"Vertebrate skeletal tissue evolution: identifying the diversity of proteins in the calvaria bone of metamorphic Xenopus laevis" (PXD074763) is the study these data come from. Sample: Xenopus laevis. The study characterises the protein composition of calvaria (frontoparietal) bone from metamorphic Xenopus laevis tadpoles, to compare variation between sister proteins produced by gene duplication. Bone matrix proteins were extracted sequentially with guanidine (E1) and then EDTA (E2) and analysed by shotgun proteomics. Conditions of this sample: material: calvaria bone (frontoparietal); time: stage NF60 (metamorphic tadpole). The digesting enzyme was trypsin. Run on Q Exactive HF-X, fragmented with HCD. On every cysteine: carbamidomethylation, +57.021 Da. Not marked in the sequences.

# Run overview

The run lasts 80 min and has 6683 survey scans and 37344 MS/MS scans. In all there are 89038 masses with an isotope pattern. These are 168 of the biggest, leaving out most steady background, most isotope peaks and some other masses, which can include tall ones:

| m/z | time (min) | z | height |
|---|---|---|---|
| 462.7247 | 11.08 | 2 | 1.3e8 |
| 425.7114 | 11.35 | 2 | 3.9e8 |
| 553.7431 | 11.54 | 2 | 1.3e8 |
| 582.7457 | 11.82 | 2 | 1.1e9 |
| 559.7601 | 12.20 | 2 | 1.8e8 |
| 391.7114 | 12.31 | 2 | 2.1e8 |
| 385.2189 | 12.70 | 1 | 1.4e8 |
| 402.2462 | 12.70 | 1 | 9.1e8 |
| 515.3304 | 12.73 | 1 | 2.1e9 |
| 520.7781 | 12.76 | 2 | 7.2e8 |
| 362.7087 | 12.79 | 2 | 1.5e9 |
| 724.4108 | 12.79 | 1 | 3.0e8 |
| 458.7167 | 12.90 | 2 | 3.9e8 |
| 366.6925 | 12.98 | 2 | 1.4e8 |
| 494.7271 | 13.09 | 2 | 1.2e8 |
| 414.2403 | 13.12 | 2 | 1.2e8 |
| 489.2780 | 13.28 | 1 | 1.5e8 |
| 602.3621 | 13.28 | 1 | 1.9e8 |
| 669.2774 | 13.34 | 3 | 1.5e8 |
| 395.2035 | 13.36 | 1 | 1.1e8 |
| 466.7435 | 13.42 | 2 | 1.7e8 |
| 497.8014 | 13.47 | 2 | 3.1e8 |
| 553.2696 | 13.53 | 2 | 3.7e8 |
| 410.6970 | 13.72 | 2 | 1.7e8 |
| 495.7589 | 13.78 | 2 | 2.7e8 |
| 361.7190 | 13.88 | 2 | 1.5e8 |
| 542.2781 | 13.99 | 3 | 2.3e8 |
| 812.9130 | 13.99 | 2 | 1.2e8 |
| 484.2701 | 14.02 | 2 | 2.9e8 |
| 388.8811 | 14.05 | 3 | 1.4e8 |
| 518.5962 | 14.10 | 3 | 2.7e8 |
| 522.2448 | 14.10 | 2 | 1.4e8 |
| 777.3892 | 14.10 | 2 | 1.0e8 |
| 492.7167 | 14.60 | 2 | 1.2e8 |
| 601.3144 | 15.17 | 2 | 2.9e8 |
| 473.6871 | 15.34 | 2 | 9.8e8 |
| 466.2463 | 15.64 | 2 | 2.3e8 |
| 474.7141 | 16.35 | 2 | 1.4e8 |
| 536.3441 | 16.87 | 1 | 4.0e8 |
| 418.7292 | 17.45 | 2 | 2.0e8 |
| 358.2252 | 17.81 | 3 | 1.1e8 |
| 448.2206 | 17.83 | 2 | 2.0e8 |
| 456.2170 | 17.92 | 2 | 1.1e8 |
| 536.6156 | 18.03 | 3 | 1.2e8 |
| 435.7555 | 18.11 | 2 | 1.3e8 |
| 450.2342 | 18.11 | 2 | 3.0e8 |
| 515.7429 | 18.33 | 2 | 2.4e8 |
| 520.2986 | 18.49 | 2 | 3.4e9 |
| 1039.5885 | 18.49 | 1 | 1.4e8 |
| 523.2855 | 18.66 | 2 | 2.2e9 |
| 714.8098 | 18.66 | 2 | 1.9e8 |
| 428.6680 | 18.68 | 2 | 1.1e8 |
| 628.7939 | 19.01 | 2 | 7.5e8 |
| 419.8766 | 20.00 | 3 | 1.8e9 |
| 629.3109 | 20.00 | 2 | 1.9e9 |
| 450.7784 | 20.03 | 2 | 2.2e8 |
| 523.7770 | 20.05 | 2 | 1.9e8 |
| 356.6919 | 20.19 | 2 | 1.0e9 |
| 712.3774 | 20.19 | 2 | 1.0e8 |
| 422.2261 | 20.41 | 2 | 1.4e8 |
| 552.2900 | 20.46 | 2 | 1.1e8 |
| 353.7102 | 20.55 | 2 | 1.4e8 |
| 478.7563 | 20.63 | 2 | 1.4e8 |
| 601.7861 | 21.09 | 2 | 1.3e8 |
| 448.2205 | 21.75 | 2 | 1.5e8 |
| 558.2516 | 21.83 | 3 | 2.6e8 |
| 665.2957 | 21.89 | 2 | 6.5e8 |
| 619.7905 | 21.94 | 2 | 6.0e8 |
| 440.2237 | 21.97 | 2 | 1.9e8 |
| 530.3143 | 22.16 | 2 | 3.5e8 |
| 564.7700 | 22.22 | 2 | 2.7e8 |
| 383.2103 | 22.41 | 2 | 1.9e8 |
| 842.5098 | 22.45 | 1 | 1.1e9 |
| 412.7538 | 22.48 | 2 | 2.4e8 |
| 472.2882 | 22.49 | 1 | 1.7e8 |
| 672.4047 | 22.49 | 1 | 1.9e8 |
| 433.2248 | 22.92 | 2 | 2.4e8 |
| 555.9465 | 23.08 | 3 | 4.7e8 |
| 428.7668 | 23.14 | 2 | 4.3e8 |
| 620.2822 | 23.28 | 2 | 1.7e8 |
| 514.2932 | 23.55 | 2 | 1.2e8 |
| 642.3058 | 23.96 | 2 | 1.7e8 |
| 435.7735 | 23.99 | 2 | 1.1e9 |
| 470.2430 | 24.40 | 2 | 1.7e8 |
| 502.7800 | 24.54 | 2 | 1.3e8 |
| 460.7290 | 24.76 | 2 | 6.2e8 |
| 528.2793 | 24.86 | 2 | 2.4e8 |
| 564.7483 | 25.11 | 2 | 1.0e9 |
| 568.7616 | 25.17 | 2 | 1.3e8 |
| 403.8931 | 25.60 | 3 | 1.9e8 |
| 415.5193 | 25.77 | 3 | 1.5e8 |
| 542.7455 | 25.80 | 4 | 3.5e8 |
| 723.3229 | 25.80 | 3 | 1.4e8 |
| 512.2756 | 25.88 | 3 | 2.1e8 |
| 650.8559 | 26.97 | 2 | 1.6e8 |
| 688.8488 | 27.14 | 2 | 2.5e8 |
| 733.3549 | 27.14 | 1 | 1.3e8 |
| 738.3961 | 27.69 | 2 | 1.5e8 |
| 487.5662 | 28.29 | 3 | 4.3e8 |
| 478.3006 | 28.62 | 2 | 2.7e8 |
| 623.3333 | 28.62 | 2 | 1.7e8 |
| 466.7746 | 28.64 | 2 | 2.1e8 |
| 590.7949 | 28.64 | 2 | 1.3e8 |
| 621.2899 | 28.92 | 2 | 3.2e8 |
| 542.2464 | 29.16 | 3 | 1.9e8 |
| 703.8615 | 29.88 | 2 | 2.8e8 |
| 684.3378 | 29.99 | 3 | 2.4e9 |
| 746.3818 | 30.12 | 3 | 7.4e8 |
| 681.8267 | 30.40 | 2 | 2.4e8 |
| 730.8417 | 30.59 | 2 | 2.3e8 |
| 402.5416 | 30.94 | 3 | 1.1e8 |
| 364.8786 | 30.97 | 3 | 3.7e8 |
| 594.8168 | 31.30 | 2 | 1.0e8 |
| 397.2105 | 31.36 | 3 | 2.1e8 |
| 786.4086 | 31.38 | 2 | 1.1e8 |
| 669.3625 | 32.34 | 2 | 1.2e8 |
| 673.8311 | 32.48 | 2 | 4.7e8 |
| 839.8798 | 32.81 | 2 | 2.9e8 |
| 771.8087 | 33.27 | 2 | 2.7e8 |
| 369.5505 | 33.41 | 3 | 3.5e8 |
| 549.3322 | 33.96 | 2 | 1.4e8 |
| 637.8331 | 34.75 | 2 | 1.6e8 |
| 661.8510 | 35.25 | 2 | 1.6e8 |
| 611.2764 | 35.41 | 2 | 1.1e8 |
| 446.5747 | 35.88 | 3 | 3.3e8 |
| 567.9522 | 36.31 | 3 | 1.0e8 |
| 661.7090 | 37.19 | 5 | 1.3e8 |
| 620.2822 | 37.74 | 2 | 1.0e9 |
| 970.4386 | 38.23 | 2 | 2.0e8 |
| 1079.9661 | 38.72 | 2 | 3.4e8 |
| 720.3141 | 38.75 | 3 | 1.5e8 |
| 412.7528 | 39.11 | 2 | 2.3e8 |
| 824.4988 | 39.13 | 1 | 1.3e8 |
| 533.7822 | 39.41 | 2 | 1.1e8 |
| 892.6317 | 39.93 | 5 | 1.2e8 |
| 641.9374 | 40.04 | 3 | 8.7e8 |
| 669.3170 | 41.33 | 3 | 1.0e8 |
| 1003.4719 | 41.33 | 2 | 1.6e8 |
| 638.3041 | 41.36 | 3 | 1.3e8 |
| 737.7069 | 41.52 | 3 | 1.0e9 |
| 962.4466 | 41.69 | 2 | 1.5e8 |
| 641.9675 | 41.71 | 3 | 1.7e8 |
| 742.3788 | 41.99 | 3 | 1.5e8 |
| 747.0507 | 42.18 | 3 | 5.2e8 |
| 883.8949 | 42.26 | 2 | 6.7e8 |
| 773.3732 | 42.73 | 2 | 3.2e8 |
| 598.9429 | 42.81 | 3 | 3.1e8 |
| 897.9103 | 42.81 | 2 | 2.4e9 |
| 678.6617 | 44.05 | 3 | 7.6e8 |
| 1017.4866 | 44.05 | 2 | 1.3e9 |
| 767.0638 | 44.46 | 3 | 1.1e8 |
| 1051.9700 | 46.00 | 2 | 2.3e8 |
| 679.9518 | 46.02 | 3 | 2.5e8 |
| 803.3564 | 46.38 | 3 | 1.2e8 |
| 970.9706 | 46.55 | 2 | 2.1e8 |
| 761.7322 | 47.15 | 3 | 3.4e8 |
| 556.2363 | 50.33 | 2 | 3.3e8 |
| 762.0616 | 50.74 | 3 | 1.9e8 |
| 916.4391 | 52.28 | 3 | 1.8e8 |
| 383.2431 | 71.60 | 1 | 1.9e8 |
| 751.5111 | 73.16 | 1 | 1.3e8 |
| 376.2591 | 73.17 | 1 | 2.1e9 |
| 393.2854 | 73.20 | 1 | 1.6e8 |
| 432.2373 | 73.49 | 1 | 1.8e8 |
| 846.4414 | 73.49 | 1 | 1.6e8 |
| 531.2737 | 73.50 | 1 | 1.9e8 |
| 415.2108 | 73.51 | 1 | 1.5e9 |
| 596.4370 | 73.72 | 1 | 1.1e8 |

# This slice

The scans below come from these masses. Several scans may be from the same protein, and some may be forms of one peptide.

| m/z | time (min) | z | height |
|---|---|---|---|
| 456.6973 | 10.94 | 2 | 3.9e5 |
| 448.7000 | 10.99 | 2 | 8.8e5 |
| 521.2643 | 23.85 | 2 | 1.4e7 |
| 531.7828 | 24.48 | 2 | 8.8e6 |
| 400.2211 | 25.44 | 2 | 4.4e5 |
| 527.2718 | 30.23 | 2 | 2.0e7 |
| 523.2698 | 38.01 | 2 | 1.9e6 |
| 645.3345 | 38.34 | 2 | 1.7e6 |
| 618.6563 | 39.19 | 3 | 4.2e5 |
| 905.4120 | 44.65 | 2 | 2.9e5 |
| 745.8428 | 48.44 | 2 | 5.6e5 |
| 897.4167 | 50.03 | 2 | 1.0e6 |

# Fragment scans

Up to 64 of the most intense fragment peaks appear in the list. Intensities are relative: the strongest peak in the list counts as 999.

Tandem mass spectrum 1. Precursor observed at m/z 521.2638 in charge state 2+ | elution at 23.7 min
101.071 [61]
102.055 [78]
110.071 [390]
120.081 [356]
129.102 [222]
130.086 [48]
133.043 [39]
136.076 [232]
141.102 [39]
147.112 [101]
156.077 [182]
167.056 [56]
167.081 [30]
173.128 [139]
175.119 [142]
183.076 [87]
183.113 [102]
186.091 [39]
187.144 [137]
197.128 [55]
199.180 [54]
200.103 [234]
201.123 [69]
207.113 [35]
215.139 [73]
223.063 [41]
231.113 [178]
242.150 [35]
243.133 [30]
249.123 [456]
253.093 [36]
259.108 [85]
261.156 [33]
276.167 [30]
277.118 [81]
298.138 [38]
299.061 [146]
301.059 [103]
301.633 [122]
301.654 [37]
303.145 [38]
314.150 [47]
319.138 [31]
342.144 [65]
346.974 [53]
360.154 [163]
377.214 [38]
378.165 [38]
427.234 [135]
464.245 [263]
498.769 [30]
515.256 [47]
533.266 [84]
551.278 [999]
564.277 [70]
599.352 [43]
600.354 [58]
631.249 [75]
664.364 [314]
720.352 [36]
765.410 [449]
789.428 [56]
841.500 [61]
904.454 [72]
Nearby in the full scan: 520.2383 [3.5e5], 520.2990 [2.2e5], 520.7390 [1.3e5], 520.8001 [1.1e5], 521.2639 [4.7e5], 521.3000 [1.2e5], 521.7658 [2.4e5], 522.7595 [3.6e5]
What each peak is: a1 102.055 | imm. F 120.081 | int LS-CO 173.128 | y1 175.119 | int LS-H2O 183.113 | int TL-CO 187.144 | int TL-H2O 197.128 | int LS 201.123 | int TL 215.139 | a2 249.123 | b2-H2O 259.108 | y2 276.167 | b2 277.118 | b3-H2O 360.154 | y3 377.214 | b3 378.165 | y4 464.245 | y5-H2O 533.266 | y5 551.278 | y6 664.364 | y7 765.410
Suggested sequence: EFTLSSTTR [confident, 99%]

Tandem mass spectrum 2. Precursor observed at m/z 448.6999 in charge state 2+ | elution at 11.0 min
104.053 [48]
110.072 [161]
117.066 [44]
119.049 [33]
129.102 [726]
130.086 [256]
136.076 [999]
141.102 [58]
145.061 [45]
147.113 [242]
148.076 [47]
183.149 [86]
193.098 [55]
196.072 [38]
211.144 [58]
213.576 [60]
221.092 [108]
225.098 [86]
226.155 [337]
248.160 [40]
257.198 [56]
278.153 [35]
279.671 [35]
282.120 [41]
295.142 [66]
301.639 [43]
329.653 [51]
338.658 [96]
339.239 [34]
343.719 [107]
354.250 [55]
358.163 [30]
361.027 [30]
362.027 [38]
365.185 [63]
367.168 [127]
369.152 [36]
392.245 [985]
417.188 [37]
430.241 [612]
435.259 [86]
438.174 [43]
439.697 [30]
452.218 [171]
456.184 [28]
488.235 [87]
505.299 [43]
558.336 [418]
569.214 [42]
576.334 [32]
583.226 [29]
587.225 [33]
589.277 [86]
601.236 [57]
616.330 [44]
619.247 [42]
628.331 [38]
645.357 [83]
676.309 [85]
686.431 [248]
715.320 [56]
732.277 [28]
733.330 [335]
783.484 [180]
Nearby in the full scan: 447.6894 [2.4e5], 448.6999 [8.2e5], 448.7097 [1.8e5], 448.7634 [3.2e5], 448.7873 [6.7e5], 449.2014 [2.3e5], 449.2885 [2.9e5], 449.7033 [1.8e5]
What each peak is: imm. M 104.053 | imm. H 110.072 | y1-H2O 129.102 | y1-NH3 130.086 | imm. Y 136.076 | y1 147.113 | a2 193.098 | b2 221.092 | y2 278.153 | int GSH 282.120 | y5^2+ 295.142 | y6-H2O^2+ 329.653 | y6^2+ 338.658 | y7-H2O^2+ 358.163 | y3 365.185 | y7^2+ 367.168 | int GSHS 369.152 | parent-H2O^2+ 439.697 | y4 452.218 | y5 589.277 | b6-H2O 601.236 | b6 619.247 | y6 676.309 | y7-H2O 715.320 | b7-H2O 732.277 | y7 733.330
Suggested sequence: YGSHSSMK [confident, 99%]

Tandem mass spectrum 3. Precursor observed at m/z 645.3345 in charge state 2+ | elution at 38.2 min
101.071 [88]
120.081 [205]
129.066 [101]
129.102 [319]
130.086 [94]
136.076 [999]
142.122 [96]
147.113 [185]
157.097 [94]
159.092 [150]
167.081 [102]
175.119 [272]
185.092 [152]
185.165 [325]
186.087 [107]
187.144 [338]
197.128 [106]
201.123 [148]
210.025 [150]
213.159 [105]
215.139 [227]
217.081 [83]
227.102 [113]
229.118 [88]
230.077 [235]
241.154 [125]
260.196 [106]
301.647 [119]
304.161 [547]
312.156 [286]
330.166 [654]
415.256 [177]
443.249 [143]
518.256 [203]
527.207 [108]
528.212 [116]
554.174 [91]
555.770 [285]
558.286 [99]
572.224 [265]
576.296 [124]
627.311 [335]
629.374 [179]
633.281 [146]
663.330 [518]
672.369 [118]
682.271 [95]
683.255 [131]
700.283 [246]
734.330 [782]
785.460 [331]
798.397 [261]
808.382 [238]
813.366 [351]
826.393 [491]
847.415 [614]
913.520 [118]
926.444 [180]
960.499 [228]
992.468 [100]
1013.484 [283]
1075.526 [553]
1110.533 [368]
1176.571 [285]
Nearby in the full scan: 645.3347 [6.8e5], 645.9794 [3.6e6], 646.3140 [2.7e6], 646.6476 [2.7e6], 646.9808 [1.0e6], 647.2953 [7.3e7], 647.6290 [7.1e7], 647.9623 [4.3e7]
What each peak is: y1 175.119 | a2 187.144 | b2-H2O 197.128 | b2 215.139 | y2 304.161 | b3-H2O 312.156 | b3 330.166 | a4 415.256 | b4 443.249 | y4 518.256 | y5 633.281 | y6 734.330 | y7 847.415 | y8 960.499 | y9 1075.526 | y10 1176.571
Suggested sequence: ITDLLTDVDER [likely, 75%]

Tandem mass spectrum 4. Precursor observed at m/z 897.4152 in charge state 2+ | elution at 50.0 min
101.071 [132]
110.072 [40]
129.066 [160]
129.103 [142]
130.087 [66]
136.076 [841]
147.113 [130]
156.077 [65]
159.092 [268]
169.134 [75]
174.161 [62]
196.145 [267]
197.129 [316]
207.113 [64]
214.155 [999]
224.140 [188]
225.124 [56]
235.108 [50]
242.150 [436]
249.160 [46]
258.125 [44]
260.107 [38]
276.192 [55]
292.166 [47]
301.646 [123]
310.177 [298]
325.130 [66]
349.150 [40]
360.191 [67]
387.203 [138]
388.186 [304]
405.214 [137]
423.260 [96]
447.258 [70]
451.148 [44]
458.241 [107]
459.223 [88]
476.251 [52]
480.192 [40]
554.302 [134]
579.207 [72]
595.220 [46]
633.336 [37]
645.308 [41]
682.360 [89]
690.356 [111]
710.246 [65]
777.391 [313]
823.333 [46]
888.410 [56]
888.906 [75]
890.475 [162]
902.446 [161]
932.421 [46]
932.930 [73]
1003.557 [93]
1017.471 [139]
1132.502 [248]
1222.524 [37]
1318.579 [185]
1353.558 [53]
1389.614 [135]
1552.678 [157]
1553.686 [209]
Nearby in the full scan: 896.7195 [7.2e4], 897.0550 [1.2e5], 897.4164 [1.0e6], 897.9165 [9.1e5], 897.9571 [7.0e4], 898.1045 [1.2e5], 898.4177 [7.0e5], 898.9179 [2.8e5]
What each peak is: a1 101.071 | y1-H2O 129.103 | y1-NH3 130.087 | imm. Y 136.076 | y1 147.113 | imm. W 159.092 | int YA-CO 207.113 | a2 214.155 | b2-H2O 224.140 | b2-NH3 225.124 | int YA 235.108 | b2 242.150 | int AW 258.125 | int QM 260.107 | y2-H2O 292.166 | y2 310.177 | int GYQ 349.150 | b3-H2O 387.203 | b3-NH3 388.186 | b3 405.214 | y3 423.260 | int DDGY 451.148 | b4-H2O 458.241 | b4-NH3 459.223 | b4 476.251 | int GYQM 480.192 | y4 554.302 | b5-NH3 645.308 | y5 682.360 | parent-H2O^2+ 888.410 | parent-NH3^2+ 888.906 | y7 902.446 | y8 1017.471 | y9 1132.502 | b10-H2O 1222.524 | y10 1318.579 | b11-H2O 1353.558 | y11 1389.614 | y12 1552.678 | y12 isotope 1553.686
Suggested sequence: QIYAWDDGYQMIYK [confident, 99%]

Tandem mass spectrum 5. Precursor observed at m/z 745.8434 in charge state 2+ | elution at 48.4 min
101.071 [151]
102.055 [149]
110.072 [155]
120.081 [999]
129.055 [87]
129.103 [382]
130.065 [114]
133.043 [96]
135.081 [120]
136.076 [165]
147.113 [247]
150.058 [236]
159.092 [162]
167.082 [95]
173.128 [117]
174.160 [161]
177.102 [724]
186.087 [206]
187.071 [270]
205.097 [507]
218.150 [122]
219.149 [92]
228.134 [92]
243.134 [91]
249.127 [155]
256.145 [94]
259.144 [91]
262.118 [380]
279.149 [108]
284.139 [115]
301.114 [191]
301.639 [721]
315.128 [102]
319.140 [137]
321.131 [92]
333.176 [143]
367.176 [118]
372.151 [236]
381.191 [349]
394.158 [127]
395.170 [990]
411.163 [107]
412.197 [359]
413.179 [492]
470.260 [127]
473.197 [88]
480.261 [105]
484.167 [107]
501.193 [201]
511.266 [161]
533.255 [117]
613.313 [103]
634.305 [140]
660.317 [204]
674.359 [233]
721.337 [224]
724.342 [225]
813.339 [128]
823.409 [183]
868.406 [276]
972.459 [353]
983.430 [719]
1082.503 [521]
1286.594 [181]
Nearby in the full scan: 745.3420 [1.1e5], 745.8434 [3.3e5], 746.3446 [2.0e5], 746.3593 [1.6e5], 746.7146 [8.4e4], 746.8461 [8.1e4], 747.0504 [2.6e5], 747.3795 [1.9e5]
What each peak is: imm. E 102.055 | imm. F 120.081 | y1-H2O 129.103 | y1 147.113 | a2 177.102 | b2 205.097 | y2 218.150 | b3 262.118 | y3 333.176 | y5 533.255 | y6 634.305 | y7 721.337 | y8 868.406 | y9 983.430 | y10 1082.503 | y12 1286.594
Suggested sequence: GFGFVDFSTAEDAK [confident, 99%]

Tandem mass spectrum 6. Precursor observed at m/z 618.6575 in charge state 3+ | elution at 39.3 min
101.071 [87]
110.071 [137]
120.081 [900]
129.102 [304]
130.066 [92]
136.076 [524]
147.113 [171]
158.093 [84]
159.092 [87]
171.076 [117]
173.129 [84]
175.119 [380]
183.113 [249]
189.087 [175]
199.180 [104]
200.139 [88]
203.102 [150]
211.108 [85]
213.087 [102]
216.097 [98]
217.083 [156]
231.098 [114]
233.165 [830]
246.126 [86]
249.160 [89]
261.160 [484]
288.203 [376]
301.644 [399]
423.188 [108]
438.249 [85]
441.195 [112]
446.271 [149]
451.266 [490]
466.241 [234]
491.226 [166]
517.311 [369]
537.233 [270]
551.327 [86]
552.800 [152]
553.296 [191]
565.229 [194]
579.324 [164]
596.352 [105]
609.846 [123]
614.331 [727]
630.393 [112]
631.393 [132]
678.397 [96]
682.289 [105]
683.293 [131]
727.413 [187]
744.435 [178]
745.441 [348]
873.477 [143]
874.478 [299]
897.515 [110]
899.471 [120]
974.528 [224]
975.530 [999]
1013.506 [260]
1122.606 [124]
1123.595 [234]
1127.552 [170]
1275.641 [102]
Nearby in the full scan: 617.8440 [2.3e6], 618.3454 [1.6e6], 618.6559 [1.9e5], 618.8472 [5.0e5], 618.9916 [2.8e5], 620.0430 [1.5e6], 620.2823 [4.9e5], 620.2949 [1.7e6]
What each peak is: imm. H 110.071 | imm. Y 136.076 | y1-NH3 158.093 | y1 175.119 | int GTG 216.097 | y2 288.203 | a5 438.249 | y3 451.266 | b5 466.241 | a6 551.327 | b6 579.324 | y4 614.331 | b7 678.397 | y5 727.413 | b10 1013.506 | b11 1127.552 | y10 1275.641
Suggested sequence: IGTGHIVYDGNLYYIR [confident, 99%]

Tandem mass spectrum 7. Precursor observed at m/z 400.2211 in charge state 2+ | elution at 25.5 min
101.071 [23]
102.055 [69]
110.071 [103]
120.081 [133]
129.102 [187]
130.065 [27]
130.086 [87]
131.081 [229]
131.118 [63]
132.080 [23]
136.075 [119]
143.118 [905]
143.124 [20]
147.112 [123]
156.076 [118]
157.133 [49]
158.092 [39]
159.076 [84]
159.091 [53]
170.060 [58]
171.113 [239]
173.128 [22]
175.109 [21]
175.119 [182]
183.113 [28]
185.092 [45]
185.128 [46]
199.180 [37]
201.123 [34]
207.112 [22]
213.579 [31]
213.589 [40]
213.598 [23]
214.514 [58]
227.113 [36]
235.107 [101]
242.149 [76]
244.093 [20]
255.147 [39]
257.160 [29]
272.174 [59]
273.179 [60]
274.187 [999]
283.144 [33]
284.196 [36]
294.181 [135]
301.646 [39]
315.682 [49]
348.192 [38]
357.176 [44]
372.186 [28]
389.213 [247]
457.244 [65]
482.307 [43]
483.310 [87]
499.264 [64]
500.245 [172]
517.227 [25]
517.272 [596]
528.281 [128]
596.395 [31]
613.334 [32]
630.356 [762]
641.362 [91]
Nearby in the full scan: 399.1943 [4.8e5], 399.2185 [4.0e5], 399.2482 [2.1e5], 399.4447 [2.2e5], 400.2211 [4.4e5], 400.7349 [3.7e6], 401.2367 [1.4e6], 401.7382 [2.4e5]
What each peak is: imm. F 120.081 | y1-H2O 129.102 | y1-NH3 130.086 | a2 131.081 | imm. Y 136.075 | y1 147.112 | b2 159.076 | y2 294.181 | y6-NH3^2+ 348.192 | y3 457.244 | y4 528.281 | y5 641.362
Suggested sequence: SAIAYFK [likely, 80%]

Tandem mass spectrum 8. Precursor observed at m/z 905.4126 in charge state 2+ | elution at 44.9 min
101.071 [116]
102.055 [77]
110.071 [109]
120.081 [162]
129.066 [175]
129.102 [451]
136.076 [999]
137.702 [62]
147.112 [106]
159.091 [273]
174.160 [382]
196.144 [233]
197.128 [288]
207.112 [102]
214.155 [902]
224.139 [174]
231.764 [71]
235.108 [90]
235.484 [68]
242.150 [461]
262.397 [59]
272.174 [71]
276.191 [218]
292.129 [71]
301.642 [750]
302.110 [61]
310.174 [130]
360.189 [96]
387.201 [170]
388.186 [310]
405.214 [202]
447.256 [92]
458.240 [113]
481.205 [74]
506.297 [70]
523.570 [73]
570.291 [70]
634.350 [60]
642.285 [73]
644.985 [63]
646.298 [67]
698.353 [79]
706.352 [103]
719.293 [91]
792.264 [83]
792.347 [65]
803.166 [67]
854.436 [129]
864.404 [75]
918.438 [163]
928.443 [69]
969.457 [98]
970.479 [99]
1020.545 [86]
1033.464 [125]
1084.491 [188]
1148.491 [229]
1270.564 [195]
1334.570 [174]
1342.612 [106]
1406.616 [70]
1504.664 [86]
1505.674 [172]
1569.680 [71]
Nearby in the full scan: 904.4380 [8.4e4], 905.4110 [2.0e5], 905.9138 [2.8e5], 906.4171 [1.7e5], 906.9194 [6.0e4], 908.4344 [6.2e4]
Compared with scan 4, this peptide measures about 15.99 Da heavier. Recurring here: scan 4's b2, b3, y1 and y2. Shifted by that mass: that scan's y4 to 570.291, y5 to 698.353, y7 to 918.438, y8 to 1033.464, y9 to 1148.491.
What each peak is: a1 101.071 | y1-H2O 129.102 | imm. Y 136.076 | y1 147.112 | imm. W 159.091 | int YA-CO 207.112 | a2 214.155 | b2-H2O 224.139 | int YA 235.108 | b2 242.150 | int YQ 292.129 | int WD 302.110 | y2 310.174 | b3-H2O 387.201 | b3-NH3 388.186 | b3 405.214 | b4-H2O 458.240 | y4-CH4SO 506.297 | y4 570.291 | y5 698.353 | y7-CH4SO 854.436 | y7 918.438 | y8 1033.464 | y9-CH4SO 1084.491 | y9 1148.491 | y10-CH4SO 1270.564 | y10 1334.570 | y12-CH4SO 1504.664
Suggested sequence: QIYAWDDGYQM[Oxidation]IYK [confident, 99%]

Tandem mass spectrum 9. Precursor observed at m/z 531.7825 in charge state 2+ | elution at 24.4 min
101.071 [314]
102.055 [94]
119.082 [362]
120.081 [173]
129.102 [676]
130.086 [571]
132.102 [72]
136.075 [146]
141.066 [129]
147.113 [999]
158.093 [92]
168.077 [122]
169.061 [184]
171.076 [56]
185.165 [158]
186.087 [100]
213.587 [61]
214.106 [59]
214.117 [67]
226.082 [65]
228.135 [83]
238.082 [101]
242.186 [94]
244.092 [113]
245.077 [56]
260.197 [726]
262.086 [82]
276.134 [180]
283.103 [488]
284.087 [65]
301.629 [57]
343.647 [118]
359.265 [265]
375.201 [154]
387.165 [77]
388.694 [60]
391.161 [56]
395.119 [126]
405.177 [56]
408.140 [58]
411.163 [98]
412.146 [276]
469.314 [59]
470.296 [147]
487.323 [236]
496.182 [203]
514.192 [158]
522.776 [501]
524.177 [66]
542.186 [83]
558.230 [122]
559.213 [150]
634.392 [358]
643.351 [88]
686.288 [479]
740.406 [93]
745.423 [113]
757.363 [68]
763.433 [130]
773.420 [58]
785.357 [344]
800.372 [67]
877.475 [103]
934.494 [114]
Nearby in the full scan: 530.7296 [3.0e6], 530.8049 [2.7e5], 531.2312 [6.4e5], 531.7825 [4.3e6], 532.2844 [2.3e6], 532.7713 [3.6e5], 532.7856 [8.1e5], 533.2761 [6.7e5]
What each peak is: a1 101.071 | imm. E 102.055 | imm. F 120.081 | y1-H2O 129.102 | y1-NH3 130.086 | y1 147.113 | a2 158.093 | b2-H2O 168.077 | b2-NH3 169.061 | b2 186.087 | int NE-H2O 226.082 | int QV 228.135 | y2-H2O 242.186 | int NE 244.092 | y2 260.197 | int FQ 276.134 | b3-NH3 283.103 | y3 359.265 | int FQV 375.201 | int EFQ-H2O 387.165 | int NEF 391.161 | int EFQ 405.177 | b4-H2O 411.163 | b4-NH3 412.146 | y4-H2O 469.314 | y4-NH3 470.296 | y4 487.323 | parent-H2O^2+ 522.776 | b5-H2O 558.230 | b5-NH3 559.213 | y5 634.392 | b6-H2O 686.288 | y6-H2O 745.423 | y6 763.433 | b7-H2O 785.357 | y7 877.475 | y8 934.494
Suggested sequence: QGNEFQVIK [confident, 99%]

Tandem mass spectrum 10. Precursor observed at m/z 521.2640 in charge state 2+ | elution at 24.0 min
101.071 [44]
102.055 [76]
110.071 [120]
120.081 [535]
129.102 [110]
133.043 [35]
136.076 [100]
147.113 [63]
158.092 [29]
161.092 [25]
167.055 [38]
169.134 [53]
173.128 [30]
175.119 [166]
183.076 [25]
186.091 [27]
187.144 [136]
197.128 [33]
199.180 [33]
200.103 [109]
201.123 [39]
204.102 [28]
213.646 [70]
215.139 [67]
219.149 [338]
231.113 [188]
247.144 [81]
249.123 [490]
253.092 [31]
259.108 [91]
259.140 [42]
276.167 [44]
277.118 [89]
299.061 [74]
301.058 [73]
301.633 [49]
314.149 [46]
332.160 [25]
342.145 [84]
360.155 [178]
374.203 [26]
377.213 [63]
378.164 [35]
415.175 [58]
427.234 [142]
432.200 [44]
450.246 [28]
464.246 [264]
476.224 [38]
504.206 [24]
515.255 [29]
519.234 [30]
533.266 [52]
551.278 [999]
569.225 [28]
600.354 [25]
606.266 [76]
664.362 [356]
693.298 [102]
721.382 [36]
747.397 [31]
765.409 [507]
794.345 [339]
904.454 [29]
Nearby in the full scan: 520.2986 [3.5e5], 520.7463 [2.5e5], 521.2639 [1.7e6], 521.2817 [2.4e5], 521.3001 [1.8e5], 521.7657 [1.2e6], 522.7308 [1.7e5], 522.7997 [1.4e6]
Same precursor as scan 1 and at about the same time. Recurring here: that scan's b3, y1, y2, y3, y4, y5, y6 and y7.
What each peak is: a1 102.055 | imm. F 120.081 | y1-NH3 158.092 | int LS-CO 173.128 | y1 175.119 | int TL-CO 187.144 | int TL-H2O 197.128 | int LS 201.123 | int TL 215.139 | a2 249.123 | b2-H2O 259.108 | y2-NH3 259.140 | y2 276.167 | b2 277.118 | b3-H2O 360.155 | y7-H2O^2+ 374.203 | y3 377.213 | b3 378.164 | y4 464.246 | y5-H2O 533.266 | y5 551.278 | y6 664.362 | y7-H2O 747.397 | y7 765.409
Suggested sequence: EFTLSSTTR [confident, 99%]

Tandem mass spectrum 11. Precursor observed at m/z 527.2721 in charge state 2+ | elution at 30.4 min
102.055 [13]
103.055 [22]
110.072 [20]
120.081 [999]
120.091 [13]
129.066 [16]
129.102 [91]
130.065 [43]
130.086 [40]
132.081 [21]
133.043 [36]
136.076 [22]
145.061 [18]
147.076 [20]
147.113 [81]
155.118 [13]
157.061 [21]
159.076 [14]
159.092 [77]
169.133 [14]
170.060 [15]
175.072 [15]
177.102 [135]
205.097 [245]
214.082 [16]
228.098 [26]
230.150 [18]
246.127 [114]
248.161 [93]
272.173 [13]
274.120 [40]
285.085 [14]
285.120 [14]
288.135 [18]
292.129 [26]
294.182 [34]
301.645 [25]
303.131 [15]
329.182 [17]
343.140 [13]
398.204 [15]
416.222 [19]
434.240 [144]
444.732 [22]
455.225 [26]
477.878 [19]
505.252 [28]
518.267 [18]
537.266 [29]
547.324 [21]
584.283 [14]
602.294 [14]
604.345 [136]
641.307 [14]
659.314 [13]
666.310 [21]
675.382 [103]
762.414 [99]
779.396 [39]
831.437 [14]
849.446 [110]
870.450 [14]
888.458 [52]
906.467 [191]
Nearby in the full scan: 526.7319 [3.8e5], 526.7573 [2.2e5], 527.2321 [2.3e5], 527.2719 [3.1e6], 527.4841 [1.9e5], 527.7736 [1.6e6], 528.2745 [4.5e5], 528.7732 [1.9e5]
What each peak is: imm. F 120.081 | int AG 129.066 | y1-H2O 129.102 | y1-NH3 130.086 | int GS 145.061 | int SS-CO 147.076 | y1 147.113 | int SS-H2O 157.061 | int SA 159.076 | imm. W 159.092 | int SS 175.072 | a2 177.102 | b2 205.097 | y2-H2O 230.150 | y2 248.161 | b3-H2O 274.120 | int WT 288.135 | b3 292.129 | int GSSA 303.131 | int SAGL 329.182 | y3 434.240 | y9-H2O^2+ 444.732 | parent-H2O^2+ 518.267 | y4 547.324 | b7-H2O 602.294 | y5 604.345 | y6 675.382 | y7 762.414 | y8-H2O 831.437 | y8 849.446 | y9-H2O 888.458 | y9 906.467
Suggested sequence: FGSSAGLWTK [confident, 99%]

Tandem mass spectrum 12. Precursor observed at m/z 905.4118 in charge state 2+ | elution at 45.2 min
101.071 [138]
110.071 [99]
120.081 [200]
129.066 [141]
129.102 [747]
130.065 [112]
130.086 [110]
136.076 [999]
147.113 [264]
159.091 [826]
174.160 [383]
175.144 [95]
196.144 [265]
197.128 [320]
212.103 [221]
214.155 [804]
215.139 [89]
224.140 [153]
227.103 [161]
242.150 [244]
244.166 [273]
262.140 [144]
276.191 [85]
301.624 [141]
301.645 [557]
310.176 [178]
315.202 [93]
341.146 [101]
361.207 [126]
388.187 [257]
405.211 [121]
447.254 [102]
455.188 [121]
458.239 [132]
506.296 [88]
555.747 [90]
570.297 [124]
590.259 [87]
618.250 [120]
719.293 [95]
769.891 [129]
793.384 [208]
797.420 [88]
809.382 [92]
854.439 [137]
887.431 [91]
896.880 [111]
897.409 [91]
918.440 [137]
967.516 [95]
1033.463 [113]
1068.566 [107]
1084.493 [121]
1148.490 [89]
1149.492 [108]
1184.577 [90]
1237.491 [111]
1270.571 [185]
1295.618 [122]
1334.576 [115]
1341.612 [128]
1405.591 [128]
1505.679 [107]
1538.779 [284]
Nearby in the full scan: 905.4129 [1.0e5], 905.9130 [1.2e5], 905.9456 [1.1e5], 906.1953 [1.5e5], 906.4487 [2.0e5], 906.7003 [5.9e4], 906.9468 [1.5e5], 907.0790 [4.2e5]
Same precursor as scan 8 and at about the same time. The peaks in common include scan 8's b3, y1, y2, y4, y7, y8, y9 and y10.
What each peak is: a1 101.071 | y1-H2O 129.102 | y1-NH3 130.086 | imm. Y 136.076 | y1 147.113 | imm. W 159.091 | a2 214.155 | b2-H2O 224.140 | b2 242.150 | y2 310.176 | b3-NH3 388.187 | b3 405.211 | b4-H2O 458.239 | y4-CH4SO 506.296 | y4 570.297 | y6-CH4SO 797.420 | y7-CH4SO 854.439 | y7 918.440 | y8 1033.463 | y9-CH4SO 1084.493 | y9 1148.490 | y9 isotope 1149.492 | y10-CH4SO 1270.571 | y10 1334.576 | y11-CH4SO 1341.612 | y11 1405.591
Suggested sequence: QIYAWDDGYQM[Oxidation]IYK [confident, 99%]

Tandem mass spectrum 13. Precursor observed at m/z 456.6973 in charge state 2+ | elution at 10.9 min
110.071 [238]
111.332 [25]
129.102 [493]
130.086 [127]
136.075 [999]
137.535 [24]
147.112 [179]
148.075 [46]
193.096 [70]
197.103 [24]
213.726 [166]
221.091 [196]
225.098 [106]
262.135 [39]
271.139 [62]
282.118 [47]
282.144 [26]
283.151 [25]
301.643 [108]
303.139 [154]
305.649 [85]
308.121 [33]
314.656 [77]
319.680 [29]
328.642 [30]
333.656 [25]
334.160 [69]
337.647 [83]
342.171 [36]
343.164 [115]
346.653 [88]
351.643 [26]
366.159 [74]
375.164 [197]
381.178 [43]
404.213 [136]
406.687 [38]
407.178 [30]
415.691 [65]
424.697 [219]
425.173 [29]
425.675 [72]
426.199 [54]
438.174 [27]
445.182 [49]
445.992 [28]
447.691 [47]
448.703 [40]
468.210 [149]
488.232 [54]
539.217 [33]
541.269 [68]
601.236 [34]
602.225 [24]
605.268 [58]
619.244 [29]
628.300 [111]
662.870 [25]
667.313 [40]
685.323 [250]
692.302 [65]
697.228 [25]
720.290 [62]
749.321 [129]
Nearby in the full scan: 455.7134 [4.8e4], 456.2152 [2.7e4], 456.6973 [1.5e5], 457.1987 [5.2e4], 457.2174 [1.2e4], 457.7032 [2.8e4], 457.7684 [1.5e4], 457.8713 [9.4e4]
Compared with scan 2, the neutral mass is about 15.99 Da heavier. The peaks in common include scan 2's b2, b6 and y1. Moved by the same mass, divided by the ion's charge: that scan's y3 to 381.178, y4 to 468.210, y5 to 605.268, y5^2+ to 303.139, y6 to 692.302.
What each peak is: imm. H 110.071 | y1-H2O 129.102 | y1-NH3 130.086 | imm. Y 136.075 | y1 147.112 | a2 193.096 | int SH-CO 197.103 | b2 221.091 | int SH 225.098 | y5-CH4SO^2+ 271.139 | int GSH 282.118 | y5^2+ 303.139 | b3 308.121 | y6-CH4SO^2+ 314.656 | y6-H2O^2+ 337.647 | y7-CH4SO^2+ 343.164 | y6^2+ 346.653 | y7-H2O^2+ 366.159 | y7^2+ 375.164 | y3 381.178 | y4-CH4SO 404.213 | parent-CH4SO^2+ 424.697 | b4 445.182 | parent-H2O^2+ 447.691 | y4 468.210 | y5-CH4SO 541.269 | b6-H2O 601.236 | y5 605.268 | b6 619.244 | y6-CH4SO 628.300 | y7-CH4SO 685.323 | y6 692.302 | y7 749.321
Suggested sequence: YGSHSSM[Oxidation]K [confident, 99%]

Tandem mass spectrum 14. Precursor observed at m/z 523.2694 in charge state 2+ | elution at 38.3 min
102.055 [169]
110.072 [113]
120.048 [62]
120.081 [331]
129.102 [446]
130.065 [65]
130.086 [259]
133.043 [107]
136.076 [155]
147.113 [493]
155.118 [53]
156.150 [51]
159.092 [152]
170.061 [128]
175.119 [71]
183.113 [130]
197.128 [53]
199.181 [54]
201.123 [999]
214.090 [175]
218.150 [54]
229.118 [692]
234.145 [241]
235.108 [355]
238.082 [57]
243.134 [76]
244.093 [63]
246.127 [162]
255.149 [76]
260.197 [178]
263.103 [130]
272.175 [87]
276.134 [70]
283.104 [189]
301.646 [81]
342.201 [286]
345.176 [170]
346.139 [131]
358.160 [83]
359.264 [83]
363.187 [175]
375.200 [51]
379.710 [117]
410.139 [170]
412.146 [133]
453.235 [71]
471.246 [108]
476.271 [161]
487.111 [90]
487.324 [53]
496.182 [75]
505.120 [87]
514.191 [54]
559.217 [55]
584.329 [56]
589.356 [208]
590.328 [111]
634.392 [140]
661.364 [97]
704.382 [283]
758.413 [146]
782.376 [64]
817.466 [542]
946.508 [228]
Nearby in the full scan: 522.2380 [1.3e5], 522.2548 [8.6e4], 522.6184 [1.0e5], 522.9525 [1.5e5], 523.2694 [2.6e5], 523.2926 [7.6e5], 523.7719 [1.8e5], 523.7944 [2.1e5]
Compared with scan 9, this peptide measures about 17.03 Da lighter. Shared peaks include scan 9's y1, y2, y3, y4 and y5.
What each peak is: imm. E 102.055 | imm. F 120.081 | y1-H2O 129.102 | y1-NH3 130.086 | y1 147.113 | y2 260.197 | b3 283.104 | y3 359.264 | b4 412.146 | y4 487.324 | b5 559.217 | y5 634.392
Suggested sequence: [Gln->pyro-Glu]-QGNEFQVIK [confident, 99%]

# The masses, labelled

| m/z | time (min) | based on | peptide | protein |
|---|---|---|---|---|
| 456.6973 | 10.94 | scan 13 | YGSHSSM[Oxidation]K | olfml3.S |
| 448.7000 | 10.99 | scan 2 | YGSHSSMK | olfml3.S |
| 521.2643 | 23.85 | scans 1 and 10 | EFTLSSTTR | olfml3.S |
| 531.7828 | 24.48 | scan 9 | QGNEFQVIK | olfml3.S |
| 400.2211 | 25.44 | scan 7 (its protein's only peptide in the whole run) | SAIAYFK (uncertain) | Apolipoprotein F (A0A974HZA8), if the peptide is right (rests on one peptide) |
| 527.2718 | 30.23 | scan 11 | FGSSAGLWTK | olfml3.S |
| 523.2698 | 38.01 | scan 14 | [Gln->pyro-Glu]-QGNEFQVIK | olfml3.S |
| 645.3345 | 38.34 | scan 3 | ITDLLTDVDER (uncertain) | - |
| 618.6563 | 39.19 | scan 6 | IGTGHIVYDGNLYYIR | olfml3.S |
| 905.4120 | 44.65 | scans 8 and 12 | QIYAWDDGYQM[Oxidation]IYK | olfml3.S |
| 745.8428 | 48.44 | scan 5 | GFGFVDFSTAEDAK | ncl |
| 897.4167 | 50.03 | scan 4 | QIYAWDDGYQMIYK | olfml3.S |

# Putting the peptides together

- Scans 1, 2, 4, 6, 8, 9, 10, 11, 12, 13 and 14: 6 peptides of Olfactomedin-like protein 3 isoform X1 (olfml3.S, A0A1L8H6G3). These scans cover residues 175-184, 212-220, 232-256, 382-389 and 396-409 of its 419 residues.